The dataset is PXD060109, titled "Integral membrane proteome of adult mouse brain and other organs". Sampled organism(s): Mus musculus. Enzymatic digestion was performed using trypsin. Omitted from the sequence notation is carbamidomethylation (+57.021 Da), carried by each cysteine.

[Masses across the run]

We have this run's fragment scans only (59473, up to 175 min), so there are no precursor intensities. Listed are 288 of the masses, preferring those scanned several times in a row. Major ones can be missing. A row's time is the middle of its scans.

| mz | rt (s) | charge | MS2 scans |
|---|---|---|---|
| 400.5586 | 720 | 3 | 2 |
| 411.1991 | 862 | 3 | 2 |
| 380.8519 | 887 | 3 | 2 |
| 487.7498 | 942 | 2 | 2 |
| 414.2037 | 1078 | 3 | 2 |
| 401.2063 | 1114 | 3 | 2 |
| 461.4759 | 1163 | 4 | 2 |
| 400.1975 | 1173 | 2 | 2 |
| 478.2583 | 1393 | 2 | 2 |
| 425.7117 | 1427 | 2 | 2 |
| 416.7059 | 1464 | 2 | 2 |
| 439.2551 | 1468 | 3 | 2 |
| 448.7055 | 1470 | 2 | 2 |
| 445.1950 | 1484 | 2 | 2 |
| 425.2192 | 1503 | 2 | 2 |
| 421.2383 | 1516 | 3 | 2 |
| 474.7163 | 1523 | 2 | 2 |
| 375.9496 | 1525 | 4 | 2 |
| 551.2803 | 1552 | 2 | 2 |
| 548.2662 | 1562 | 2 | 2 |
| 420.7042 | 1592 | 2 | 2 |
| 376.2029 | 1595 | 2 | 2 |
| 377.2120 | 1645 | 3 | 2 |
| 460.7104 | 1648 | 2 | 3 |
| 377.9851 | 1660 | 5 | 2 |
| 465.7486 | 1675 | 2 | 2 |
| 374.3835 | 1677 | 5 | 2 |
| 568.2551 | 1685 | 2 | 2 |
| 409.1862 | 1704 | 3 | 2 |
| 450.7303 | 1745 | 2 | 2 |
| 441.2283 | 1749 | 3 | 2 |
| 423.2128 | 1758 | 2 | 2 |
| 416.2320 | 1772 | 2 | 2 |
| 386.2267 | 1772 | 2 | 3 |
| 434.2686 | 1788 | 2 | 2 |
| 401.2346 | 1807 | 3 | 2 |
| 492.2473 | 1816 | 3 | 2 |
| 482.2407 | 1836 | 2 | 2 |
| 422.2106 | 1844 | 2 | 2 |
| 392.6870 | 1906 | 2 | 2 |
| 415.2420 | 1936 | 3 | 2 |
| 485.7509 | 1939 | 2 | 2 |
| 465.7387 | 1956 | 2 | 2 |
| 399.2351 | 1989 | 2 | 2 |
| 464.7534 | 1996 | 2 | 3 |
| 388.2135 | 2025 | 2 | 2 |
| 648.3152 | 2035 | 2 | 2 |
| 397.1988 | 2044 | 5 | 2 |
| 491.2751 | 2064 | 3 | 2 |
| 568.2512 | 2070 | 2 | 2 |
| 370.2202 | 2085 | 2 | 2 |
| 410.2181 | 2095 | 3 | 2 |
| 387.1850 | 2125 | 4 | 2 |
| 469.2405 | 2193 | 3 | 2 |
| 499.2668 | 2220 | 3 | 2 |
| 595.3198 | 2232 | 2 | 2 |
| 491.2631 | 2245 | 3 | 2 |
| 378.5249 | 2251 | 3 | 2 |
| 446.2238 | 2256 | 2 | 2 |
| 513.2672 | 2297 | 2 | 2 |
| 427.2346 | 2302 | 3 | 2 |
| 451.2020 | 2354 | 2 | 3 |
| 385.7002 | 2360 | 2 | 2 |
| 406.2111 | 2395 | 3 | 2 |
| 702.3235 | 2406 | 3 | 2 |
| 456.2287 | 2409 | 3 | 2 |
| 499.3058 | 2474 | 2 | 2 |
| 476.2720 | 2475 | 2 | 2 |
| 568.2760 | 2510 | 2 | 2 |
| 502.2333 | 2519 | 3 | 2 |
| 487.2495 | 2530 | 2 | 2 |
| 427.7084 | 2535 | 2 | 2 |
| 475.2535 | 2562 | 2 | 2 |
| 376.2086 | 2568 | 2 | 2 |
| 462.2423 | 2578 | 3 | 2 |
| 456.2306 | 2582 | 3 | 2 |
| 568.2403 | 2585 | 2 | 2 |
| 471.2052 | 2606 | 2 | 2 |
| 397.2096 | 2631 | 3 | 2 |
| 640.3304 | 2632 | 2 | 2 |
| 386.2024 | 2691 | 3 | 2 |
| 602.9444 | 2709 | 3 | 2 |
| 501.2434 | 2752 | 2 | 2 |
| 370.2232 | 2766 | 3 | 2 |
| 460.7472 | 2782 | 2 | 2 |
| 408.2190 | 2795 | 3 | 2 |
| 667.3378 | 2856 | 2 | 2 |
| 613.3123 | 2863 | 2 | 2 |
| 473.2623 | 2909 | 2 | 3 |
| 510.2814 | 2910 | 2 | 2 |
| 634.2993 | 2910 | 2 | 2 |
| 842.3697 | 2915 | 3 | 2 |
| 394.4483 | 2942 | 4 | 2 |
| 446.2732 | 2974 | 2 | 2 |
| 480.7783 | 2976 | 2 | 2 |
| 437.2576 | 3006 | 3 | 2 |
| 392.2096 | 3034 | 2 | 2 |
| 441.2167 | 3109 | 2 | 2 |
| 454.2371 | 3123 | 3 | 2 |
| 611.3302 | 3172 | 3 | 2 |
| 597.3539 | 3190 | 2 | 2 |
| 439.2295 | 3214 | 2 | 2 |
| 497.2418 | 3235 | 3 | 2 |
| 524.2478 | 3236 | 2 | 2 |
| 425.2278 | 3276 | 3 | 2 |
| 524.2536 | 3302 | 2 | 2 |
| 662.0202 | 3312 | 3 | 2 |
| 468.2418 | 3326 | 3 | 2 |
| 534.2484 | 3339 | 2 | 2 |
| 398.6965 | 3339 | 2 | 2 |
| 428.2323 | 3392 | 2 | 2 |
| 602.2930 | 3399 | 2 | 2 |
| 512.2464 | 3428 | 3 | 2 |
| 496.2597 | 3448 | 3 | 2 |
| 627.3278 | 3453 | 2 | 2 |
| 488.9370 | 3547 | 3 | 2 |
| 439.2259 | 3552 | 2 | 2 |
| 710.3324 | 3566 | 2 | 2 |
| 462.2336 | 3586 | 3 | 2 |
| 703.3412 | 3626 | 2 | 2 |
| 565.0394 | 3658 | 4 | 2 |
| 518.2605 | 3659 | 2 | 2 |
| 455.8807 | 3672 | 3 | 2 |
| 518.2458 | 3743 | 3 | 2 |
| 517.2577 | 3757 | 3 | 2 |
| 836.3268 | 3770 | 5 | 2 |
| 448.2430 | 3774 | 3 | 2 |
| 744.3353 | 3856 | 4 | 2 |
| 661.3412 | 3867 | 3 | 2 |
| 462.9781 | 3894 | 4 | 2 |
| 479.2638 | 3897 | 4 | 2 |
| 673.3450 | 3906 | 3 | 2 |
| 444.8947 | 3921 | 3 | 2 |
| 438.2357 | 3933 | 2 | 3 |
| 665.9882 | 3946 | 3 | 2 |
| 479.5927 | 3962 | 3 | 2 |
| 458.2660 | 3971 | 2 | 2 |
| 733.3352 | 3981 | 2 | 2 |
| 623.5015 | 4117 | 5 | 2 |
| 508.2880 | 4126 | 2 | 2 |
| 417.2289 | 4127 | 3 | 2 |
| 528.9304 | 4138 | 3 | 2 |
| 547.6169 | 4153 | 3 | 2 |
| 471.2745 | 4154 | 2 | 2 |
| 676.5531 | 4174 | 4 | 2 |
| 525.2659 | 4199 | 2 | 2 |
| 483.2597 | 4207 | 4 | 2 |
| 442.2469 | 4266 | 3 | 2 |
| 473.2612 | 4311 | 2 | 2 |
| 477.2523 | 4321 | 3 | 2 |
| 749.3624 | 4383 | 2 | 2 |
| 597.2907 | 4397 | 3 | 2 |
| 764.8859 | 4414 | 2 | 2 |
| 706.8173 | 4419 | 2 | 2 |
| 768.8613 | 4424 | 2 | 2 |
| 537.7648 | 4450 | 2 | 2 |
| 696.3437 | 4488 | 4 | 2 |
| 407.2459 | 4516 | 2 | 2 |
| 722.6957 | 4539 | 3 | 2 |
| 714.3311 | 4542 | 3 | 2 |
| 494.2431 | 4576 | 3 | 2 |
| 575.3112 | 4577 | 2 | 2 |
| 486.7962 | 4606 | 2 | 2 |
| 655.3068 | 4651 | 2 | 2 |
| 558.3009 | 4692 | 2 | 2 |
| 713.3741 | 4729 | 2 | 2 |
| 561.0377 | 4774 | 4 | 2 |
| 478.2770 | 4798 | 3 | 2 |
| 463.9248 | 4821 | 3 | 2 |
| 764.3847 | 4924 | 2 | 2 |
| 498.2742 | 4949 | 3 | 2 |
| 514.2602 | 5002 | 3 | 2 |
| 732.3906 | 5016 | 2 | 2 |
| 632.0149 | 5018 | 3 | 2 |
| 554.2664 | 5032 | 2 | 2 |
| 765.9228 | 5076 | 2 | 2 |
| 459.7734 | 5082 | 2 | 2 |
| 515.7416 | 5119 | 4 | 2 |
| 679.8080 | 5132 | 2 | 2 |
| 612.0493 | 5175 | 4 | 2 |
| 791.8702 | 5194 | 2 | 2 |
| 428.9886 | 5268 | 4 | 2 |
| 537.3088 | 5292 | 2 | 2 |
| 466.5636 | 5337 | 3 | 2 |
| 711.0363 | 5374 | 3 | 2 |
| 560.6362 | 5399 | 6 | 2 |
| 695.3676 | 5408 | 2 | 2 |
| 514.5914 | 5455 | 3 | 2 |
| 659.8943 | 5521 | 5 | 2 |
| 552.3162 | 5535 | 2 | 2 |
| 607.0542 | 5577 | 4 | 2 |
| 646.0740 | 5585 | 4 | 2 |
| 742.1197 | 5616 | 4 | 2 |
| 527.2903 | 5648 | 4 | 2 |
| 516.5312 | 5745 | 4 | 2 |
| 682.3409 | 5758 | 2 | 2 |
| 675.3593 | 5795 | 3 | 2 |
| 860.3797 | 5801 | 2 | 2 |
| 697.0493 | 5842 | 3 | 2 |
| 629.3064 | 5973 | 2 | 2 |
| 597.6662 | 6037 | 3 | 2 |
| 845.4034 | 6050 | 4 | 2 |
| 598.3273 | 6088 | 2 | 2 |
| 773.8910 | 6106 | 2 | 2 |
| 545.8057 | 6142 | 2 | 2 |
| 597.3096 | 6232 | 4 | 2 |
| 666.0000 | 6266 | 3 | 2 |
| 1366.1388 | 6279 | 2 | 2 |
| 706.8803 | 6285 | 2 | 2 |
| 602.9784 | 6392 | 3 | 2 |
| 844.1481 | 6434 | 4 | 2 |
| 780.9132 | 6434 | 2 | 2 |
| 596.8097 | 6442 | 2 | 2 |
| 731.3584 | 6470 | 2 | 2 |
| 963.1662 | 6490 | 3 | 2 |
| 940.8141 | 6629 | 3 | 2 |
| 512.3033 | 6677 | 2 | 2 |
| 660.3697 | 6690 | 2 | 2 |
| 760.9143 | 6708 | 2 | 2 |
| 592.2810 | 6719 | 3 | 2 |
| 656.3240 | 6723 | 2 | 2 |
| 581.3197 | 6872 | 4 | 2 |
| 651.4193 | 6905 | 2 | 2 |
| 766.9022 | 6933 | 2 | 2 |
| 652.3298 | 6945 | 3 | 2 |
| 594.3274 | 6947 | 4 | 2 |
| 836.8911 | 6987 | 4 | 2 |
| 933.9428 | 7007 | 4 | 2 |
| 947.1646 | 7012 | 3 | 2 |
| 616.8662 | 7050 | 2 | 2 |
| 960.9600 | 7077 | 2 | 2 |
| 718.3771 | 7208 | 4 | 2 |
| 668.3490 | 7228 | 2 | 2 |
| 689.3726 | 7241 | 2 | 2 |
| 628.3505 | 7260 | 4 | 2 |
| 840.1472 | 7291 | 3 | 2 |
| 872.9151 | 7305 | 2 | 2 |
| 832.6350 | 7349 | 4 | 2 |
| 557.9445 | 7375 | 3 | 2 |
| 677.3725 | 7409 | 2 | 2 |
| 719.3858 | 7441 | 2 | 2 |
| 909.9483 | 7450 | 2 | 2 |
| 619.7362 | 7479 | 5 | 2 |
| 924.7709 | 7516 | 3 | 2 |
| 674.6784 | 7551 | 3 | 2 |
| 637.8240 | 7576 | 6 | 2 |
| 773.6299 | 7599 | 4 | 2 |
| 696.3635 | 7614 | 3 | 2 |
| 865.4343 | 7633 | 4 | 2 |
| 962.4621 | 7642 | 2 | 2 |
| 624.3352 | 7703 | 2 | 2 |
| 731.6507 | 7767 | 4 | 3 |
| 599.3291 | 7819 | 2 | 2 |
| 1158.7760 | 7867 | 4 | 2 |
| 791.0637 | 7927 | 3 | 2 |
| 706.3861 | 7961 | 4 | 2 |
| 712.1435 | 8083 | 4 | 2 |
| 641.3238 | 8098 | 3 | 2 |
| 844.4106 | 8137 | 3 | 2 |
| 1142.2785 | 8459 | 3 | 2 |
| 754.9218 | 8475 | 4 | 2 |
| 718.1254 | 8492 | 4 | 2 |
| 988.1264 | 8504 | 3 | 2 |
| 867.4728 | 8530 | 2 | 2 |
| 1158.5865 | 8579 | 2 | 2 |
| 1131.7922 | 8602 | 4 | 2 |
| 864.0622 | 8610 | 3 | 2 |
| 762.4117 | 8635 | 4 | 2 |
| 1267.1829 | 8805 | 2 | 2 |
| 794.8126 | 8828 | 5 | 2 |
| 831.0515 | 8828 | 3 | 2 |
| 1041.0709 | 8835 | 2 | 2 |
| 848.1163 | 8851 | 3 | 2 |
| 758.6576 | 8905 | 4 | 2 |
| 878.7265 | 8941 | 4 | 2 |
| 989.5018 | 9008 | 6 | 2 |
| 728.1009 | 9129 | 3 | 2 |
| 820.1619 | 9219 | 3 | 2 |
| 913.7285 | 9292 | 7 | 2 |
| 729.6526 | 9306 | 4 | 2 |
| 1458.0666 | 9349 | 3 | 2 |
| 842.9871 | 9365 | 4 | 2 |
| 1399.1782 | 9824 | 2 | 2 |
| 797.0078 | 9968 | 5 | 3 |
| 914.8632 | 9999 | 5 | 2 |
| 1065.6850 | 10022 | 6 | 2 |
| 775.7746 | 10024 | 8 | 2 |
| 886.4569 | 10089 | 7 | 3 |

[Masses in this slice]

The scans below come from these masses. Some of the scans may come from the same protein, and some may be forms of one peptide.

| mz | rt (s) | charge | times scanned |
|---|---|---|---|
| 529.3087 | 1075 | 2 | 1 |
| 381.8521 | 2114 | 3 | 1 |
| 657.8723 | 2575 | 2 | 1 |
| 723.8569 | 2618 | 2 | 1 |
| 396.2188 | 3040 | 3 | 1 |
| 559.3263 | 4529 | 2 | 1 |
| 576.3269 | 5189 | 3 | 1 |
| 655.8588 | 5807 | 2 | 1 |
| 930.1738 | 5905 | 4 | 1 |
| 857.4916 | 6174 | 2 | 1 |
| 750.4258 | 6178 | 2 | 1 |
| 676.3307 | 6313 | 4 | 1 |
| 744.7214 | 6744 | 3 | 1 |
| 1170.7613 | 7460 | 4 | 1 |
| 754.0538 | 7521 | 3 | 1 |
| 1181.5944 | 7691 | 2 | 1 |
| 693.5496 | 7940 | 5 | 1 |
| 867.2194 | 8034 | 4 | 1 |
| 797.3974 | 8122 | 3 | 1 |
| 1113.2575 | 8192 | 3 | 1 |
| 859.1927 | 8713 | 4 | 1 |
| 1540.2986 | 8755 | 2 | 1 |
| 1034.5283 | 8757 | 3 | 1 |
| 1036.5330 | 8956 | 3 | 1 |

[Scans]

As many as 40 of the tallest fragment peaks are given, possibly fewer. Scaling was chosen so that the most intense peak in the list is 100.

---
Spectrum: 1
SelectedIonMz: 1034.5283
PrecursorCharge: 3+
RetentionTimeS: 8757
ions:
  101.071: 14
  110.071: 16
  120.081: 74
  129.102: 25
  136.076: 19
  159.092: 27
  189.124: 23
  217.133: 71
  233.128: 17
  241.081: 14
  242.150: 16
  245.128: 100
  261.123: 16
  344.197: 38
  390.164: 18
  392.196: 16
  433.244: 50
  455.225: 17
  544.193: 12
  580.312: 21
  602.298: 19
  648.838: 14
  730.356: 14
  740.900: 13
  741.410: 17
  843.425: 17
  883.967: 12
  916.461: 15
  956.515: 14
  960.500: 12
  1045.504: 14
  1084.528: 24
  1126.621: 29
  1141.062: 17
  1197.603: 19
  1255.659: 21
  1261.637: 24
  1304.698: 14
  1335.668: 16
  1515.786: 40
Annotation: 189.124 y(2) +VA | 433.244 y(4) +PF | 580.312 y(5) +F | 1255.659 y(11) | 1515.786 y(13) +PY | 916.461 b(8) | 1045.504 b(9) +E | 1084.528 b(19)(2+) | 1141.062 b(20)(2+) +L | 1197.603 b(21)(2+) +L | 1261.637 b(22)(2+) +Q | 241.081 b(2)-H2O | 544.193 b(5)-H2O | 344.197 PFV internal | 392.196 FPF internal | 101.071 immonium Q | 120.081 immonium F | 136.076 immonium Y
Candidate: EEDTSLKLENLSLNPYEGLLLQFPFVA plus a sodium ion in place of a proton (+21.982 Da), site not determined
Probability: 40%
Also possible: none of these 60%
From: Amino acid transporter heavy chain SLC3A2 (Slc3a2, P10852), if the peptide is right

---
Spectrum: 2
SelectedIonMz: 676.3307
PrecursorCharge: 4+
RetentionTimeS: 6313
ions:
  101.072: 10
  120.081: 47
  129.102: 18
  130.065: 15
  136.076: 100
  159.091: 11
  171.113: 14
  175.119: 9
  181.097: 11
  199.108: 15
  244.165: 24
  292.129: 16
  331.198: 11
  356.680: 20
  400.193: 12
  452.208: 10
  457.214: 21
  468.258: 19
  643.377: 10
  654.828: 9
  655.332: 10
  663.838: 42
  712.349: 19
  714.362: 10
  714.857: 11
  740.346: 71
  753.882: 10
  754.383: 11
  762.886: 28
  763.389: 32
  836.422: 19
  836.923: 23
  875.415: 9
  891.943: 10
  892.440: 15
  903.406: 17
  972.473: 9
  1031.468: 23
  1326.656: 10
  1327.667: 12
Annotation: 244.165 y(2) +PK | 331.198 y(3) +S | 468.258 y(4) +H | 972.473 y(8) | 1326.656 y(11) +PEK | 663.838 y(11)(2+) | 714.362 y(12)(2+) +T | 762.886 y(13)(2+) +P | 836.422 y(14)(2+) +F | 400.193 b(4) | 457.214 b(5) +G | 740.346 b(7) +PW | 903.406 b(8) +Y | 452.208 b(8)(2+) | 1031.468 b(9) +Q | 129.102 y(1)-H2O | 654.828 y(11)-H2O(2+) | 753.882 y(13)-H2O(2+) | 891.943 y(15)-NH3(2+) | 712.349 a(7) | 875.415 a(8) | 171.113 PT-CO internal | 181.097 PT-H2O internal | 199.108 PT internal | 292.129 YQ internal | 101.072 immonium Q | 120.081 immonium F | 136.076 immonium Y | 159.091 immonium W | 655.332 y(11)-H2O(2+)+i | 714.857 y(12)(2+)+i | 754.383 y(13)-H2O(2+)+i | 763.389 y(13)(2+)+i | 836.923 y(14)(2+)+i | 892.440 y(15)-NH3(2+)+i | 1327.667 y(11)+i
Candidate: ARGDGPWYQFPTPEKEFIDHSPK
Probability: 99%
From: NADH dehydrogenase [ubiquinone] 1 beta subcomplex subunit 5, mitochondrial (Ndufb5, Q9CQH3)

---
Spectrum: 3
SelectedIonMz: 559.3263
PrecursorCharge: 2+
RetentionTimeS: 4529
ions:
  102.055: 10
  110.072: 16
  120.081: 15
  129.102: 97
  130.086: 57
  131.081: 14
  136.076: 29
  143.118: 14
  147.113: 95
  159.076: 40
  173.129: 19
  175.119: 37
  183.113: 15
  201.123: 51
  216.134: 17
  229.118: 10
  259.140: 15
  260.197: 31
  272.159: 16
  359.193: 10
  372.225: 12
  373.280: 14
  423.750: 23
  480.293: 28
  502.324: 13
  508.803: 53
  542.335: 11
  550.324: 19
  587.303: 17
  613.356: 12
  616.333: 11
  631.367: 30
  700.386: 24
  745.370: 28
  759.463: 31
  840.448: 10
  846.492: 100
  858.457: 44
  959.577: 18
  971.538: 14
Annotation: 147.113 y(1) +K | 260.197 y(2) +L | 373.280 y(3) +L | 502.324 y(4) +E | 631.367 y(5) +E | 759.463 y(6) +K | 846.492 y(7) +S | 423.750 y(7)(2+) | 959.577 y(8) +L | 480.293 y(8)(2+) | 508.803 y(9)(2+) +G | 159.076 b(2) +TG | 272.159 b(3) +L | 359.193 b(4) +S | 616.333 b(6) +KE | 745.370 b(7) +E | 858.457 b(8) +L | 971.538 b(9) +L | 129.102 y(1)-H2O | 130.086 y(1)-NH3 | 613.356 y(5)-H2O | 840.448 b(8)-H2O | 131.081 a(2) | 550.324 prec-H2O(2+) | 173.129 LS-CO internal | 183.113 LS-H2O internal | 201.123 LS internal | 216.134 SK internal | 102.055 immonium E
Candidate: TGLSKEELLK
Probability: 99%
From: Amino acid transporter heavy chain SLC3A2 (Slc3a2, P10852)

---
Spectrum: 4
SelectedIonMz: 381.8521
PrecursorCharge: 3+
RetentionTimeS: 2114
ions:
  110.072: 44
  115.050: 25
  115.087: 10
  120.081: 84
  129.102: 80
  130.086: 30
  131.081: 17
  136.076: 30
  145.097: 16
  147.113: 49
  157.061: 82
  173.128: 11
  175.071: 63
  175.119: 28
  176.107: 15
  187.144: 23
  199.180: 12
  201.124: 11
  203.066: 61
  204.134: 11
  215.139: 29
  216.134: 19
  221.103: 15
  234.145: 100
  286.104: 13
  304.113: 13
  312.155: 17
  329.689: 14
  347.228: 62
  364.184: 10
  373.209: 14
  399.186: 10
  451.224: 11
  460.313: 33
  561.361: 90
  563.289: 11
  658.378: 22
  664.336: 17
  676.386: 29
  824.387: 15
Annotation: 175.119 y(1) +R | 824.387 y(6) | 120.081 immonium F | 136.076 immonium Y
Candidate: FTADDQYKR
Probability: 90%
From: Neuroblastoma amplified sequence (Nbas, E9Q411)

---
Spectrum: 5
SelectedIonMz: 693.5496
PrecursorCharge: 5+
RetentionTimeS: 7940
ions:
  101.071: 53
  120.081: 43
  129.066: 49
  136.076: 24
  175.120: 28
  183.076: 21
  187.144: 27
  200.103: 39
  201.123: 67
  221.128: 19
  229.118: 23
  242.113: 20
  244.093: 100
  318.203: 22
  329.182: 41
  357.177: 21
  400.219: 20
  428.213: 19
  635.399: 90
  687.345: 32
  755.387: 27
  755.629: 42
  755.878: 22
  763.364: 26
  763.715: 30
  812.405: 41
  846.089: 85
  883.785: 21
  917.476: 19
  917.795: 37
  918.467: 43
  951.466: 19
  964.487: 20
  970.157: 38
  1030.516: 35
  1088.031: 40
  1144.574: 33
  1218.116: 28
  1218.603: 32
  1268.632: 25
Annotation: 175.120 y(1) +R | 635.399 y(5) | 318.203 y(5)(2+) | 918.467 y(14)(2+) | 1030.516 y(16)(2+) +SH | 687.345 y(16)(3+) | 1088.031 y(17)(2+) +D | 1144.574 y(18)(2+) +L | 1218.116 y(19)(2+) +F | 812.405 y(19)(3+) | 1268.632 y(20)(2+) +T | 846.089 y(20)(3+) | 883.785 y(21)(3+) +L | 917.476 y(22)(3+) +T | 970.157 y(24)(3+) +GT | 129.066 b(2) +GA | 244.093 b(3) +D | 357.177 b(4) +I | 428.213 b(5) +A | 101.071 a(2) | 329.182 a(4) | 400.219 a(5) | 200.103 AQ internal | 201.123 DI-CO internal | 229.118 DI internal | 120.081 immonium F
Candidate: GADIAQGTTLTFLDSHCEVNRDWLQPLLHR
Probability: 99%
From: Polypeptide N-acetylgalactosaminyltransferase 14 (Galnt14, Q8BVG5)

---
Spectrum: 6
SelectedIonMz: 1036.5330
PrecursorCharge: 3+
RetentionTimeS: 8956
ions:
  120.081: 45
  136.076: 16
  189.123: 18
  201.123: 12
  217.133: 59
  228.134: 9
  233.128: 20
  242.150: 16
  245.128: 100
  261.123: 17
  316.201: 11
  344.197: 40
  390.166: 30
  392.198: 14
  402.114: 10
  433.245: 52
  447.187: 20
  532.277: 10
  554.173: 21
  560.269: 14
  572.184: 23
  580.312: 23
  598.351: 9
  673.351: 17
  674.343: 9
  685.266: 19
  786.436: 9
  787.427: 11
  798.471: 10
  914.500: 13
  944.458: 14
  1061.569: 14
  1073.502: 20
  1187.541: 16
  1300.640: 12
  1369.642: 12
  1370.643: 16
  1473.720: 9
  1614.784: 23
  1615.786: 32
Annotation: 189.123 y(2) +VA | 433.245 y(4) +PF | 580.312 y(5) +F | 402.114 b(3) +[Formyl]-EED | 944.458 b(8) | 1073.502 b(9) +E | 1187.541 b(10) +N | 1614.784 b(14) | 572.184 b(5)-H2O | 685.266 b(6)-H2O | 1369.642 b(12)-H2O | 344.197 PFV internal | 390.166 PYE internal | 392.198 FPF internal | 447.187 PYEG internal | 560.269 PYEGL internal | 673.351 PYEGLL internal | 120.081 immonium F | 136.076 immonium Y | 1370.643 b(12)-H2O+i | 1615.786 b(14)+i
Candidate: [Formyl]-EEDTSLKLENLSLNPYEGLLLQFPFVA
Probability: 35%
Also possible: none of these 65%
From: Amino acid transporter heavy chain SLC3A2 (Slc3a2, P10852), if the peptide is right

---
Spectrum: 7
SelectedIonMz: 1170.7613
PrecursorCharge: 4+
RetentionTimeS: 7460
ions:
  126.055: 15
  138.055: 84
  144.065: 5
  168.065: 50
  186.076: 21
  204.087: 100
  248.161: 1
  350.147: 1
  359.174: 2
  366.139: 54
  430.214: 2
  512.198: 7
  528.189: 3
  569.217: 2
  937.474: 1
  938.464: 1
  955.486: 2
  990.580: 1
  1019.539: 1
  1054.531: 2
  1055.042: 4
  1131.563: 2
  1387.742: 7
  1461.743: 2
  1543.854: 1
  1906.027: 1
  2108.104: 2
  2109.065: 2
Annotation: nothing assigned
Candidate: not identified

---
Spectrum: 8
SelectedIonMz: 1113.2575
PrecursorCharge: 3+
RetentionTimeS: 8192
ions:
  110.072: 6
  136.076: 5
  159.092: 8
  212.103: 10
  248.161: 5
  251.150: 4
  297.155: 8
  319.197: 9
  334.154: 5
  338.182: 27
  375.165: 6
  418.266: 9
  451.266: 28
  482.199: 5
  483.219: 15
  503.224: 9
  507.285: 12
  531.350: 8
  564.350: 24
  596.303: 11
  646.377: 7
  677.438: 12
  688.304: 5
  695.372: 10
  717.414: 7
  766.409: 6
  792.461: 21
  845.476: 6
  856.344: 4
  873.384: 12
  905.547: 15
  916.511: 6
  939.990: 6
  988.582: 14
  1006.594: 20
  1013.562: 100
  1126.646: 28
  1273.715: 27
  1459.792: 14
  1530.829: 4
Annotation: 248.161 y(2) +TK | 319.197 y(3) +A | 418.266 y(4) +V | 531.350 y(5) +I | 646.377 y(6) +D | 717.414 y(7) +A | 845.476 y(8) +Q | 916.511 y(9) +A | 1013.562 y(10) +P | 507.285 y(10)(2+) | 1126.646 y(11) +L | 1273.715 y(12) +F | 1459.792 y(13) +W | 1530.829 y(14) +A | 338.182 b(3) +SIH | 451.266 b(4) +I | 564.350 b(5) +I | 677.438 b(6) +L | 792.461 b(7) +D | 905.547 b(8) +L | 1006.594 b(9) +T | 939.990 b(17)(2+) | 988.582 b(9)-H2O | 212.103 PN internal | 251.150 IH internal | 297.155 PAQ internal | 334.154 WF internal | 375.165 PNY internal | 483.219 PAQAD internal | 503.224 PNYQ internal | 596.303 PAQADI internal | 688.304 PNYQGQ internal | 110.072 immonium H | 136.076 immonium Y | 159.092 immonium W
Candidate: SIHIILDLTPNYQGQNAWFLPAQADIVATK
Probability: 99%
From: Amino acid transporter heavy chain SLC3A2 (Slc3a2, P10852)

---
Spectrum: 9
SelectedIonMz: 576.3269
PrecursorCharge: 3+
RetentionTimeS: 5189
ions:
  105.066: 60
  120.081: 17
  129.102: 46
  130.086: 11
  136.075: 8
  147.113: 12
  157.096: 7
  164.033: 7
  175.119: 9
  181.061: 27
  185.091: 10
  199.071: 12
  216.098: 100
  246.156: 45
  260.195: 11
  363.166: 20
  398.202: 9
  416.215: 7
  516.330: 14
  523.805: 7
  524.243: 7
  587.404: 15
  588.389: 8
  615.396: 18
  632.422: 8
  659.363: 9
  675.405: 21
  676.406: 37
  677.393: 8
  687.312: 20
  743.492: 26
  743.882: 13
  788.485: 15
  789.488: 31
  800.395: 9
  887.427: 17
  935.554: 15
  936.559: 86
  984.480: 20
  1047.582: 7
Annotation: 175.119 y(1) +R | 246.156 y(2) +A | 524.243 y(4) +YD | 687.312 y(5) +Y | 800.395 y(6) +L | 887.427 y(7) +S | 984.480 y(8) +P | 516.330 b(4) | 615.396 b(5) +V | 743.492 b(6) +K | 587.404 a(5) | 120.081 immonium F | 136.075 immonium Y
Candidate: RLFVVKPSLYYDAR
Probability: 99%
From: NADH dehydrogenase [ubiquinone] 1 beta subcomplex subunit 5, mitochondrial (Ndufb5, Q9CQH3)
Probable second peptide in the scan: SQFLSNTIIK, 2+, precursor 575.83. Ions: 147.113 y(1) | 216.098 b(2) | 260.195 y(2) | 363.166 b(3) | 675.405 y(6) | 788.485 y(7) | 935.554 y(8)

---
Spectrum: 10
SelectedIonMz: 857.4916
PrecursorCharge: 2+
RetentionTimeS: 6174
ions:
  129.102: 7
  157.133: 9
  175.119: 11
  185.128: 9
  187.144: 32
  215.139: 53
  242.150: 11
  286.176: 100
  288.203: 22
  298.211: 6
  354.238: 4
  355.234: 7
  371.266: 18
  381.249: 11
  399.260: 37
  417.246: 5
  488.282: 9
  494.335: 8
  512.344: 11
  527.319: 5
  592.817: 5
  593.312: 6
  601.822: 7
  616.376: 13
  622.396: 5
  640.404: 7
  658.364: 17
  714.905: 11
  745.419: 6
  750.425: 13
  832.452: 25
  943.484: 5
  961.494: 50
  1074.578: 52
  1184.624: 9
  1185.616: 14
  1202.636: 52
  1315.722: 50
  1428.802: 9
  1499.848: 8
Annotation: 175.119 y(1) +R | 288.203 y(2) +L | 417.246 y(3) +E | 488.282 y(4) +A | 616.376 y(5) +K | 745.419 y(6) +E | 832.452 y(7) +S | 961.494 y(8) +E | 1074.578 y(9) +I | 1202.636 y(10) +Q | 601.822 y(10)(2+) | 1315.722 y(11) +L | 658.364 y(11)(2+) | 1428.802 y(12) +I | 714.905 y(12)(2+) | 1499.848 y(13) +A | 750.425 y(13)(2+) | 215.139 b(2) +TL | 286.176 b(3) +A | 399.260 b(4) +I | 512.344 b(5) +L | 640.404 b(6) +Q | 943.484 y(8)-H2O | 1184.624 y(10)-H2O | 1185.616 y(10)-NH3 | 592.817 y(10)-H2O(2+) | 593.312 y(10)-NH3(2+) | 381.249 b(4)-H2O | 494.335 b(5)-H2O | 622.396 b(6)-H2O | 187.144 a(2) | 371.266 a(4) | 157.133 LA-CO internal | 185.128 LA internal | 242.150 LQ internal | 298.211 LAI internal | 355.234 ILQ internal
Candidate: TLAILQIESEKAELR
Probability: 99%
From: NADH dehydrogenase [ubiquinone] 1 beta subcomplex subunit 5, mitochondrial (Ndufb5, Q9CQH3)

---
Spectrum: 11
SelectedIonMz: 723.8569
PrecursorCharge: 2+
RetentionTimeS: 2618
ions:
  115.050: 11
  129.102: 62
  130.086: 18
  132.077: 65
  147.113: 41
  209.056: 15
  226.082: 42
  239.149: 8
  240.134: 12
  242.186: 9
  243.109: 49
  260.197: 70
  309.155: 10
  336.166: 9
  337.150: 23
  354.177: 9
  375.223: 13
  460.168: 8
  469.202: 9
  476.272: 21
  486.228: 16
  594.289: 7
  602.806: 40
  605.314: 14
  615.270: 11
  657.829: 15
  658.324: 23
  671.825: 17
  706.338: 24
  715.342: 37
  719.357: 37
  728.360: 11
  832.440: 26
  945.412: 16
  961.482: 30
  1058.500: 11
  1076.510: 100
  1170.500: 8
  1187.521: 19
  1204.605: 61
Annotation: 147.113 y(1) +K | 260.197 y(2) +L | 375.223 y(3) +D | 476.272 y(4) +T | 605.314 y(5) +E | 719.357 y(6) +N | 832.440 y(7) +I | 961.482 y(8) +E | 1076.510 y(9) +D | 1204.605 y(10) +K | 602.806 y(10)(2+) | 243.109 b(2) +NQ | 486.228 b(4) +KD | 615.270 b(5) +E | 728.360 b(6) +I | 1187.521 b(10) | 129.102 y(1)-H2O | 130.086 y(1)-NH3 | 242.186 y(2)-H2O | 1058.500 y(9)-H2O | 594.289 y(10)-NH3(2+) | 657.829 y(11)-H2O(2+) | 658.324 y(11)-NH3(2+) | 226.082 b(2)-NH3 | 354.177 b(3)-NH3 | 469.202 b(4)-NH3 | 1170.500 b(10)-NH3 | 715.342 prec-NH3(2+) | 460.168 NETD internal
Candidate: NQKDEINETDLK
Probability: 99%
From: Amino acid transporter heavy chain SLC3A2 (Slc3a2, P10852)

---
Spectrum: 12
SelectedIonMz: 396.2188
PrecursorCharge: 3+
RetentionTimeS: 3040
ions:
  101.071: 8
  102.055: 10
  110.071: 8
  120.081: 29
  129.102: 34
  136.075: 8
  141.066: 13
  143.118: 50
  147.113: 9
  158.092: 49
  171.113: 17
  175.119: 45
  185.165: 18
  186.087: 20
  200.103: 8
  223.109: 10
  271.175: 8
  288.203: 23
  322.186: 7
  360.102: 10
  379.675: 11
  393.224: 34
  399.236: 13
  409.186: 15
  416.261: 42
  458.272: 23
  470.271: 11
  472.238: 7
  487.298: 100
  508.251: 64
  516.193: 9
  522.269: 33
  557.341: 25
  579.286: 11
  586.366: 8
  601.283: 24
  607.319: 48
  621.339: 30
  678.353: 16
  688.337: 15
Annotation: 175.119 y(1) +R | 288.203 y(2) +L | 416.261 y(3) +Q | 487.298 y(4) +A | 586.366 y(5) +V | 472.238 b(4) | 601.283 b(5) +E | 158.092 y(1)-NH3 | 271.175 y(2)-NH3 | 399.236 y(3)-NH3 | 470.271 y(4)-NH3 | 360.102 DDE internal | 101.071 immonium Q | 102.055 immonium E
Candidate: LKDDEVAQLR
Probability: 99%
From: L-lactate dehydrogenase B chain (Ldhb, P16125)

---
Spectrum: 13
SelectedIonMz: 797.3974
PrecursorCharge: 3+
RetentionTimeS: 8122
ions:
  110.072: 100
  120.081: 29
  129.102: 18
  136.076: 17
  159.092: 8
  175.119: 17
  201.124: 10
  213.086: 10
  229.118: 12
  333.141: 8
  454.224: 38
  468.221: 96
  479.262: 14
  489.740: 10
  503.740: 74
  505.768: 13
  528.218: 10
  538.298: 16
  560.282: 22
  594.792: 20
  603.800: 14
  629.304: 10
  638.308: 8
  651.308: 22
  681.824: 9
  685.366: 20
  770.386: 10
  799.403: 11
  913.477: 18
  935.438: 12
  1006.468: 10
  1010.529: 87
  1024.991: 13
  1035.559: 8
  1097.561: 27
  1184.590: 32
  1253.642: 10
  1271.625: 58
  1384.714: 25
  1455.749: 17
Annotation: 175.119 y(1) +R | 538.298 y(4) +SYI | 685.366 y(5) +F | 913.477 y(7) +DL | 1010.529 y(8) +P | 505.768 y(8)(2+) | 1097.561 y(9) +S | 1184.590 y(10) +S | 1271.625 y(11) +S | 1384.714 y(12) +L | 1455.749 y(13) +A | 1024.991 y(18)(2+) | 229.118 b(2) +[Formyl]-SL | 479.262 b(4) +LH | 651.308 b(6) +GD | 935.438 b(8) +FH | 468.221 b(8)(2+) | 1006.468 b(9) +A | 503.740 b(9)(2+) | 560.282 b(10)(2+) +L | 603.800 b(11)(2+) +S | 594.792 b(11)-H2O(2+) | 638.308 b(12)-H2O(2+) | 681.824 b(13)-H2O(2+) | 201.124 a(2) | 213.086 PD internal | 110.072 immonium H | 120.081 immonium F | 136.076 immonium Y
Candidate: [Formyl]-SLLHGDFHALSSSPDLFSYIR
Probability: 80%
Also possible: none of these 20%
From: Amino acid transporter heavy chain SLC3A2 (Slc3a2, P10852), if the peptide is right

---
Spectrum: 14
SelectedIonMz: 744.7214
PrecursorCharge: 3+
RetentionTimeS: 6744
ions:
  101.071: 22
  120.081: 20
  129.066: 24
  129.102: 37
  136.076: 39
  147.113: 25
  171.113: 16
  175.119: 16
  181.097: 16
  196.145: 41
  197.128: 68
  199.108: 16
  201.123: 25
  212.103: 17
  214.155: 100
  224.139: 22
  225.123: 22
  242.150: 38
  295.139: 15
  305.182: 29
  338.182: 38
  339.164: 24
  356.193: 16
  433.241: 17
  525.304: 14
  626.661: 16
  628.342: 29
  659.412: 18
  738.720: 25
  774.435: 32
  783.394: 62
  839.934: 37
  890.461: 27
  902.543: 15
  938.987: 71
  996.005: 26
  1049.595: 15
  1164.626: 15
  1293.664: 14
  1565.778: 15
Annotation: 147.113 y(1) +K | 305.182 y(3) +SA | 433.241 y(4) +Q | 659.412 y(6) +LL | 774.435 y(7) +D | 1049.595 y(9) +FK | 525.304 y(9)(2+) | 1164.626 y(10) +D | 1293.664 y(11) +E | 1565.778 y(14) +GSQ | 783.394 y(14)(2+) | 839.934 y(15)(2+) +L | 890.461 y(16)(2+) +T | 938.987 y(17)(2+) +P | 996.005 y(18)(2+) +N | 242.150 b(2) +QI | 356.193 b(3) +N | 129.102 y(1)-H2O | 201.123 y(2)-NH3 | 224.139 b(2)-H2O | 225.123 b(2)-NH3 | 338.182 b(3)-H2O | 339.164 b(3)-NH3 | 101.071 a(1) | 214.155 a(2) | 738.720 prec-H2O(3+) | 171.113 LG internal | 181.097 PT-H2O internal | 199.108 PT internal | 212.103 NP internal | 120.081 immonium F
Candidate: QINPTLGSQEDFKDLLQSAK
Probability: 99%
From: Amino acid transporter heavy chain SLC3A2 (Slc3a2, P10852)

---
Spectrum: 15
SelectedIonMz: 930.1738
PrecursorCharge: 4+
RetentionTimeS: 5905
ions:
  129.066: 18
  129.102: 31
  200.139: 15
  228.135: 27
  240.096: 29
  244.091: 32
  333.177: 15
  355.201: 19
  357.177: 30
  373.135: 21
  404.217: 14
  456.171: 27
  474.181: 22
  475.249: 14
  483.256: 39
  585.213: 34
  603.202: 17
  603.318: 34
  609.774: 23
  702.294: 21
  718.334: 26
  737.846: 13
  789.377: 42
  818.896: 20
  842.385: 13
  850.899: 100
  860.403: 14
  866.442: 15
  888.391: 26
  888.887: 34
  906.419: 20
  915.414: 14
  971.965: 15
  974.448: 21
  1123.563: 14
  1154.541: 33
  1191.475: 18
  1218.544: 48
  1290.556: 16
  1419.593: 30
Annotation: 333.177 y(3) +GEK | 404.217 y(4) +A | 475.249 y(5) +A | 603.318 y(7) +GA | 718.334 y(8) +D | 789.377 y(9) +A | 860.403 y(10) +A | 974.448 y(11) +N | 1218.544 y(13) +PM[Oxidation] | 609.774 y(13)(2+) | 737.846 y(15)(2+) +KQ | 850.899 y(17)(2+) +PE | 915.414 y(18)(2+) +E | 971.965 y(19)(2+) +L | 373.135 b(3) +[Acetyl]-SQD | 474.181 b(4) +T | 702.294 b(6) +EV | 1191.475 b(10) | 1290.556 b(11) +V | 1419.593 b(12) +E | 888.391 b(15)(2+) +LNE | 129.102 y(1)-H2O | 842.385 y(10)-H2O | 1154.541 y(13)-CH4SO | 818.896 y(17)-CH4SO(2+) | 906.419 y(18)-H2O(2+) | 240.096 b(2)-H2O | 456.171 b(4)-H2O | 585.213 b(5)-H2O | 129.066 GA internal | 200.139 LN-CO internal | 228.135 LN internal | 244.091 QD internal | 357.177 ELN internal | 483.256 PEKQ internal | 888.887 b(15)(2+)+i
Candidate: [Acetyl]-SQDTEVDMKDVELNELEPEKQPM[Oxidation]NAADGAAAGEK
Probability: 99%
From: Amino acid transporter heavy chain SLC3A2 (Slc3a2, P10852)

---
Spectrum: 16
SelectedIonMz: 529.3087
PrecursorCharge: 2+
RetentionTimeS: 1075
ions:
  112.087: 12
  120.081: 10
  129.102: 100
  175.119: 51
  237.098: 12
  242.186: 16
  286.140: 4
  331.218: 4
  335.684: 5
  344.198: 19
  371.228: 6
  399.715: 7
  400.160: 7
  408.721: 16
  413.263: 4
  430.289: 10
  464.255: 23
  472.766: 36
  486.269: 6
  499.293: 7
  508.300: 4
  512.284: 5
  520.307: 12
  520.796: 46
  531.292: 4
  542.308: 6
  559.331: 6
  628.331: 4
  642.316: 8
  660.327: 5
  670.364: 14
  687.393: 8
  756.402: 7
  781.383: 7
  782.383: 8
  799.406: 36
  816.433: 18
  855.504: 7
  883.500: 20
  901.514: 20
Annotation: 175.119 y(1) +R | 331.218 y(2) +R | 430.289 y(3) +V | 559.331 y(4) +E | 687.393 y(5) +Q | 344.198 y(5)(2+) | 816.433 y(6) +E | 408.721 y(6)(2+) | 472.766 y(7)(2+) +K | 242.186 b(2) +LK | 371.228 b(3) +E | 499.293 b(4) +Q | 628.331 b(5) +E | 883.500 b(7) +VR | 413.263 y(3)-NH3 | 542.308 y(4)-NH3 | 670.364 y(5)-NH3 | 335.684 y(5)-NH3(2+) | 799.406 y(6)-NH3 | 399.715 y(6)-H2O(2+) | 464.255 y(7)-NH3(2+) | 855.504 a(7) | 520.307 prec-H2O(2+) | 520.796 prec-NH3(2+) | 112.087 immonium R-NH3
Candidate: LKEQEVRR
Probability: 99%
From: NADH dehydrogenase [ubiquinone] 1 beta subcomplex subunit 5, mitochondrial (Ndufb5, Q9CQH3)

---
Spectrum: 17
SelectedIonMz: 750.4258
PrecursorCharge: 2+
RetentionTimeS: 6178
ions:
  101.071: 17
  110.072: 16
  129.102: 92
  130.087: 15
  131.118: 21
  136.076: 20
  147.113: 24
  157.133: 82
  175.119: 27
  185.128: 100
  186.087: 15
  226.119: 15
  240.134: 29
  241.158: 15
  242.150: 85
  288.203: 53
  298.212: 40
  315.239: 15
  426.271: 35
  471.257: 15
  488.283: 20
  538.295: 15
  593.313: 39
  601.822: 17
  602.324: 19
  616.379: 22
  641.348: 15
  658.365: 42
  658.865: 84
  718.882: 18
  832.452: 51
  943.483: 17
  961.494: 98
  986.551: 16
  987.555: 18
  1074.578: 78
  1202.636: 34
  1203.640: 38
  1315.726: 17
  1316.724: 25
Relative to scan 10, this peptide measures about 214.13 Da lighter. The peaks in common include scan 10's y(5), y(7), y(8), y(9), y(10), y(10)(2+), y(11) and y(11)(2+). Shifted by that mass: that scan's b(4) to 185.128 (b(2) here), b(5) to 298.212 (b(3) here), b(6) to 426.271 (b(4) here).
Annotation: 175.119 y(1) +R | 288.203 y(2) +L | 488.283 y(4) +AE | 616.379 y(5) +K | 832.452 y(7) +SE | 961.494 y(8) +E | 1074.578 y(9) +I | 1202.636 y(10) +Q | 601.822 y(10)(2+) | 1315.726 y(11) +L | 658.365 y(11)(2+) | 185.128 b(2) +AI | 298.212 b(3) +L | 426.271 b(4) +Q | 471.257 y(4)-NH3 | 943.483 y(8)-H2O | 593.313 y(10)-NH3(2+) | 157.133 a(2) | 242.150 LQ internal | 101.071 immonium Q | 602.324 y(10)(2+)+i | 1203.640 y(10)+i | 1316.724 y(11)+i
Candidate: AILQIESEKAELR
Probability: 99%
From: NADH dehydrogenase [ubiquinone] 1 beta subcomplex subunit 5, mitochondrial (Ndufb5, Q9CQH3)

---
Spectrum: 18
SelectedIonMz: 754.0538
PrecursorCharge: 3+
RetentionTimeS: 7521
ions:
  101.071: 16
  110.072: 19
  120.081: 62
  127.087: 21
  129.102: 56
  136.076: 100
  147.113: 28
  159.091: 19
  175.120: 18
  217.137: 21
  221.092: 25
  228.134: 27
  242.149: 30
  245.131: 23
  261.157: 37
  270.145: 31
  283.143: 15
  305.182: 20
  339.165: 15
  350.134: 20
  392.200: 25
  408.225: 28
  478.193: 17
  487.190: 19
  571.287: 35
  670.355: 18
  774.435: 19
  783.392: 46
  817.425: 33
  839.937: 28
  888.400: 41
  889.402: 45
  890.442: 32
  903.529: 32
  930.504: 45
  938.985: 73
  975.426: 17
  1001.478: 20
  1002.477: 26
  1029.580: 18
Annotation: 147.113 y(1) +K | 305.182 y(3) +SA | 774.435 y(7) | 783.392 y(14)(2+) | 839.937 y(15)(2+) +L | 938.985 y(17)(2+) +PT | 270.145 b(2) +[Formyl]-QI | 129.102 y(1)-H2O | 242.149 a(2) | 101.071 immonium Q | 120.081 immonium F
Candidate: [Formyl]-QINPTLGSQEDFKDLLQSAK
Probability: 35%
Also possible: none of these 65%
From: Amino acid transporter heavy chain SLC3A2 (Slc3a2, P10852), if the peptide is right

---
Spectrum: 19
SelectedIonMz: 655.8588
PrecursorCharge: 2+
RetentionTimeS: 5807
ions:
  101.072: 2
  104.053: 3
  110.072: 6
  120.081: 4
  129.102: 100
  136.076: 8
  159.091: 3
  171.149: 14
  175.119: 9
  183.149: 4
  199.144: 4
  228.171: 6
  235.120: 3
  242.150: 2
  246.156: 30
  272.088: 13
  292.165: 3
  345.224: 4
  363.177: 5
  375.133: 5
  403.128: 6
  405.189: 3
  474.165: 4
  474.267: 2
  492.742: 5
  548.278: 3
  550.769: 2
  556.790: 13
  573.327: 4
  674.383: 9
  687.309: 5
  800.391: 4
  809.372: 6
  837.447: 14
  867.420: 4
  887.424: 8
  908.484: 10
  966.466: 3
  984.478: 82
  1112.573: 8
Relative to scan 9, the neutral mass is about 416.26 Da lighter. Recurring here: that scan's y(1), y(2), y(5), y(6), y(7) and y(8). Moved by the same mass: scan 9's b(5) to 199.144 (b(2) here).
Annotation: 175.119 y(1) +R | 246.156 y(2) +A | 687.309 y(5) +YYD | 800.391 y(6) +L | 887.424 y(7) +S | 984.478 y(8) +P | 492.742 y(8)(2+) | 1112.573 y(9) +K | 556.790 y(9)(2+) | 199.144 b(2) +VV | 966.466 y(8)-H2O | 548.278 y(9)-NH3(2+) | 171.149 a(2) | 228.171 VK internal | 136.076 immonium Y
Candidate: VVKPSLYYDAR
Probability: 99%
From: NADH dehydrogenase [ubiquinone] 1 beta subcomplex subunit 5, mitochondrial (Ndufb5, Q9CQH3)

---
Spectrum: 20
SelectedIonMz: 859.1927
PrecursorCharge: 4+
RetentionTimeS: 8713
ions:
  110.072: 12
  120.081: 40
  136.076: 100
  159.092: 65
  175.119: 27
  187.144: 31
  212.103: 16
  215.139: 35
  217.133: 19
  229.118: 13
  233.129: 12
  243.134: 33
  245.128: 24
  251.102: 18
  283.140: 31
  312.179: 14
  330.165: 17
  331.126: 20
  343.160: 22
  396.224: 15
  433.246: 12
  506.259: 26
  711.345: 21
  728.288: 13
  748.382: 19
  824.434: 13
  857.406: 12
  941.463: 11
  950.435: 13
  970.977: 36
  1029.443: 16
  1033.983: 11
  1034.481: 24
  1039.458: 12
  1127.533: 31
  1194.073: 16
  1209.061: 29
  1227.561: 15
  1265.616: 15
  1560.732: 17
Annotation: 433.246 y(4) | 728.288 b(6) | 1029.443 b(9) +TSL | 857.406 b(15)(2+) | 970.977 b(17)(2+) +LN | 1194.073 b(21)(2+) | 120.081 immonium F | 136.076 immonium Y
Candidate: [Gln->pyro-Glu]-QSREEDTSLKLENLSLNPYEGLLLQFPFVA
Probability: 60%
Also possible: none of these 40%
From: Amino acid transporter heavy chain SLC3A2 (Slc3a2, P10852), if the peptide is right
Probable second peptide in the scan: IEWPNAITIDYTNDLLYWADAHLGYIEFSDLEGHHR, 5+, precursor 858.42. Ions: 175.119 y(1) | 243.134 b(2) | 312.179 y(2) | 506.259 y(4) | 711.345 b(6) | 748.382 y(6) | 824.434 b(7)

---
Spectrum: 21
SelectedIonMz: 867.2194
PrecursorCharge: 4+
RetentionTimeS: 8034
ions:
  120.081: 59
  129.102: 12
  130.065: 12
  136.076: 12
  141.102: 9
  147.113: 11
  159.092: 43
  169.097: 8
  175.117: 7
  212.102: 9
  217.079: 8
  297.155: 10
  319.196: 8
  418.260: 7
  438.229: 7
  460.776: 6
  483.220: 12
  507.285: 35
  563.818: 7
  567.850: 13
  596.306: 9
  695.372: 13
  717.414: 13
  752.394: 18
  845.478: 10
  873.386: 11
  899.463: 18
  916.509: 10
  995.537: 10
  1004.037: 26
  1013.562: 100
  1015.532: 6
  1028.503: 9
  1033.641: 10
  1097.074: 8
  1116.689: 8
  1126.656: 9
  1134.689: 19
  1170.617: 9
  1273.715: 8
Relative to scan 8, this peptide measures about 128.10 Da heavier. Recurring here: that scan's y(3), y(7), y(8), y(9), y(10), y(10)(2+), y(11) and y(12). Shifted by that mass, divided by the ion's charge: that scan's b(8) to 1033.641 (b(9) here), b(9) to 1134.689 (b(10) here), b(17)(2+) to 1004.037 (b(18)(2+) here).
Annotation: 147.113 y(1) +K | 319.196 y(3) +AT | 717.414 y(7) | 845.478 y(8) +Q | 916.509 y(9) +A | 1013.562 y(10) +P | 507.285 y(10)(2+) | 1126.656 y(11) +L | 1273.715 y(12) +F | 460.776 b(8)(2+) | 1033.641 b(9) +L | 1134.689 b(10) +T | 567.850 b(10)(2+) | 1004.037 b(18)(2+) | 1097.074 b(19)(2+) +W | 1170.617 b(20)(2+) +F | 129.102 y(1)-H2O | 141.102 PA-CO internal | 169.097 PA internal | 212.102 PN internal | 297.155 PAQ internal | 483.220 PAQAD internal | 596.306 PAQADI internal | 120.081 immonium F | 136.076 immonium Y | 159.092 immonium W
Candidate: KSIHIILDLTPNYQGQNAWFLPAQADIVATK
Probability: 90%
From: Amino acid transporter heavy chain SLC3A2 (Slc3a2, P10852)

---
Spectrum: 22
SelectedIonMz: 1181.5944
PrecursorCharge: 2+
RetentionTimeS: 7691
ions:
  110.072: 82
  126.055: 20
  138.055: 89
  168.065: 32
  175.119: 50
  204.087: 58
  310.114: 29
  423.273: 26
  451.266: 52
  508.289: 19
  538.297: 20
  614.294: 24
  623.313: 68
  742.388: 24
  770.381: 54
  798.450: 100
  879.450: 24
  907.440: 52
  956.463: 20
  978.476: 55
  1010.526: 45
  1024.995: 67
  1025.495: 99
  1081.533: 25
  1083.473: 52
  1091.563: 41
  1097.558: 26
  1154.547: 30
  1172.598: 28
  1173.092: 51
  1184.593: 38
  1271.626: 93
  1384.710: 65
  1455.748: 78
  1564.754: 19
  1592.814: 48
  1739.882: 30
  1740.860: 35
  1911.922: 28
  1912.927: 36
Annotation: 175.119 y(1) +R | 538.297 y(4) +SYI | 798.450 y(6) +LF | 1010.526 y(8) +PD | 1097.558 y(9) +S | 1184.593 y(10) +S | 1271.626 y(11) +S | 1384.710 y(12) +L | 1455.748 y(13) +A | 1592.814 y(14) +H | 1739.882 y(15) +F | 1024.995 y(18)(2+) +HGD | 1081.533 y(19)(2+) +L | 451.266 b(4) | 508.289 b(5) +G | 623.313 b(6) +D | 770.381 b(7) +F | 907.440 b(8) +H | 978.476 b(9) +A | 1091.563 b(10) +L | 1911.922 b(18) | 956.463 b(18)(2+) | 423.273 a(4) | 742.388 a(7) | 879.450 a(8) | 1172.598 prec-H2O(2+) | 1173.092 prec-NH3(2+) | 310.114 HGD internal | 110.072 immonium H | 1025.495 y(18)(2+)+i | 1912.927 b(18)+i
Candidate: SLLHGDFHALSSSPDLFSYIR
Probability: 99%
From: Amino acid transporter heavy chain SLC3A2 (Slc3a2, P10852)

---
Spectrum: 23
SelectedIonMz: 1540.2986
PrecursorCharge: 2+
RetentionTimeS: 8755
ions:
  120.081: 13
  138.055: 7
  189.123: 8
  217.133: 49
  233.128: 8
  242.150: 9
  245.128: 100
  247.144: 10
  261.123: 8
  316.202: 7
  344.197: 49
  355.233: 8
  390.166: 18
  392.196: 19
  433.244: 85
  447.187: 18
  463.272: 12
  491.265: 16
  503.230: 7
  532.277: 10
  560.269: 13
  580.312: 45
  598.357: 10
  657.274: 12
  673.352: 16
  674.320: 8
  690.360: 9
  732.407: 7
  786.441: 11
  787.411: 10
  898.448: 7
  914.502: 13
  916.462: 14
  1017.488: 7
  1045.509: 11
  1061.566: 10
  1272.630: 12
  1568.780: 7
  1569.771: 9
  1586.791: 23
Annotation: 189.123 y(2) +VA | 433.244 y(4) +PF | 580.312 y(5) +F | 916.462 b(8) | 1045.509 b(9) +E | 1272.630 b(11) +NL | 1586.791 b(14) +SLN | 657.274 b(6)-H2O | 898.448 b(8)-H2O | 1568.780 b(14)-H2O | 1569.771 b(14)-NH3 | 344.197 PFV internal | 355.233 LLQ internal | 390.166 PYE internal | 392.196 FPF internal | 447.187 PYEG internal | 491.265 FPFV internal | 560.269 PYEGL internal | 673.352 PYEGLL internal | 120.081 immonium F
Candidate: EEDTSLKLENLSLNPYEGLLLQFPFVA
Probability: 90%
From: Amino acid transporter heavy chain SLC3A2 (Slc3a2, P10852)

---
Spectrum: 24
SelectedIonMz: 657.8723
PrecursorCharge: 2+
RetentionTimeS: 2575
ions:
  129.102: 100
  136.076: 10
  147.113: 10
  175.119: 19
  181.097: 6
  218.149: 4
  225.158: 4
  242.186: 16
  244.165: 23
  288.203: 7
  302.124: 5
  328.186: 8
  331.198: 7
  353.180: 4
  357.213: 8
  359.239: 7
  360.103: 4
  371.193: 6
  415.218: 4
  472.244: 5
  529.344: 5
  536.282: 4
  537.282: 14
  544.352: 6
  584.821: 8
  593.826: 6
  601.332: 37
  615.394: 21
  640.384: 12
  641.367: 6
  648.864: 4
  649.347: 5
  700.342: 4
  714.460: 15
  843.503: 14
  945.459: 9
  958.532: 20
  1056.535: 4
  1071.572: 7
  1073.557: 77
Compared with scan 12, this peptide measures about 128.10 Da heavier. The peaks in common include that scan's b(4). Moved by the same mass: scan 12's y(3) to 544.352 (y(4) here), y(4) to 615.394 (y(5) here), y(5) to 714.460 (y(6) here).
Annotation: 147.113 y(1) +K | 544.352 y(4) +QLR | 615.394 y(5) +A | 714.460 y(6) +V | 843.503 y(7) +E | 958.532 y(8) +D | 1073.557 y(9) +D | 537.282 y(9)(2+) | 601.332 y(10)(2+) +K | 242.186 b(2) +LK | 357.213 b(3) +D | 472.244 b(4) +D | 700.342 b(6) +EV | 584.821 b(10)(2+) | 129.102 y(1)-H2O | 1056.535 y(9)-NH3 | 225.158 b(2)-NH3 | 648.864 prec-H2O(2+) | 360.103 DDE internal
Candidate: LKDDEVAQLRK
Probability: 99%
From: L-lactate dehydrogenase B chain (Ldhb, P16125)

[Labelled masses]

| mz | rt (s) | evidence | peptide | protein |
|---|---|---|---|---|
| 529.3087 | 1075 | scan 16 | LKEQEVRR | Ndufb5 |
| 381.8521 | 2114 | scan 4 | FTADDQYKR | Nbas |
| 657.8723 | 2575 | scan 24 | LKDDEVAQLRK | Ldhb |
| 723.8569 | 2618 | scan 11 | NQKDEINETDLK | Slc3a2 |
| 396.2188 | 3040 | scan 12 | LKDDEVAQLR | Ldhb |
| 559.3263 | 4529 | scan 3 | TGLSKEELLK | Slc3a2 |
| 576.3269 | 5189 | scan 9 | RLFVVKPSLYYDAR | Ndufb5 |
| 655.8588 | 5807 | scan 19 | VVKPSLYYDAR | Ndufb5 |
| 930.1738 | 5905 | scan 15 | [Acetyl]-SQDTEVDMKDVELNELEPEKQPM[Oxidation]NAADGAAAGEK | Slc3a2 |
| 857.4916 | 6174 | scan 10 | TLAILQIESEKAELR | Ndufb5 |
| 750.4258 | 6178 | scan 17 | AILQIESEKAELR | Ndufb5 |
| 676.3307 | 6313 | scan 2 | ARGDGPWYQFPTPEKEFIDHSPK | Ndufb5 |
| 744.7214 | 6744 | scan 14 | QINPTLGSQEDFKDLLQSAK | Slc3a2 |
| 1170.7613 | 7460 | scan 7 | unknown | - |
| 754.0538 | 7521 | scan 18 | [Formyl]-QINPTLGSQEDFKDLLQSAK (only a guess) | Slc3a2, if the peptide is right |
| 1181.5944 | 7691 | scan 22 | SLLHGDFHALSSSPDLFSYIR | Slc3a2 |
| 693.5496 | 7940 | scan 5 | GADIAQGTTLTFLDSHCEVNRDWLQPLLHR | Galnt14 |
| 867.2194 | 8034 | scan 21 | KSIHIILDLTPNYQGQNAWFLPAQADIVATK | Slc3a2 |
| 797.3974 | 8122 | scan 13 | [Formyl]-SLLHGDFHALSSSPDLFSYIR (uncertain) | Slc3a2, if the peptide is right |
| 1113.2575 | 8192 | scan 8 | SIHIILDLTPNYQGQNAWFLPAQADIVATK | Slc3a2 |
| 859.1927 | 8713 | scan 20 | [Gln->pyro-Glu]-QSREEDTSLKLENLSLNPYEGLLLQFPFVA (uncertain) | Slc3a2, if the peptide is right |
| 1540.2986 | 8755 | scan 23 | EEDTSLKLENLSLNPYEGLLLQFPFVA | Slc3a2 |
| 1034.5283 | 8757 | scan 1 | EEDTSLKLENLSLNPYEGLLLQFPFVA, carrying a sodium ion in place of a proton (+21.982 Da) at an undetermined site (only a guess) | Slc3a2, if the peptide is right |
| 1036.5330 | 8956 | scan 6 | [Formyl]-EEDTSLKLENLSLNPYEGLLLQFPFVA (only a guess) | Slc3a2, if the peptide is right |

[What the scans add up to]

- Scans 2, 9, 10, 16, 17 and 19: 6 peptides of NADH dehydrogenase [ubiquinone] 1 beta subcomplex subunit 5, mitochondrial (Ndufb5, Q9CQH3). These scans cover residues 53-66, 136-158 and 162-184 of its 189 residues.
- Scans 3, 8, 11, 14, 15, 21, 22 and 23: 8 peptides of Amino acid transporter heavy chain SLC3A2 (Slc3a2, P10852). These scans cover residues 2-35, 55-64, 160-191, 193-223, 428-448 and 500-526 of its 526 residues. Scans 1, 6, 13, 18 and 20 may belong here too.
- Scans 12 and 24: 2 peptides of L-lactate dehydrogenase B chain (Ldhb, P16125). These scans cover residues 309-319 of its 334 residues.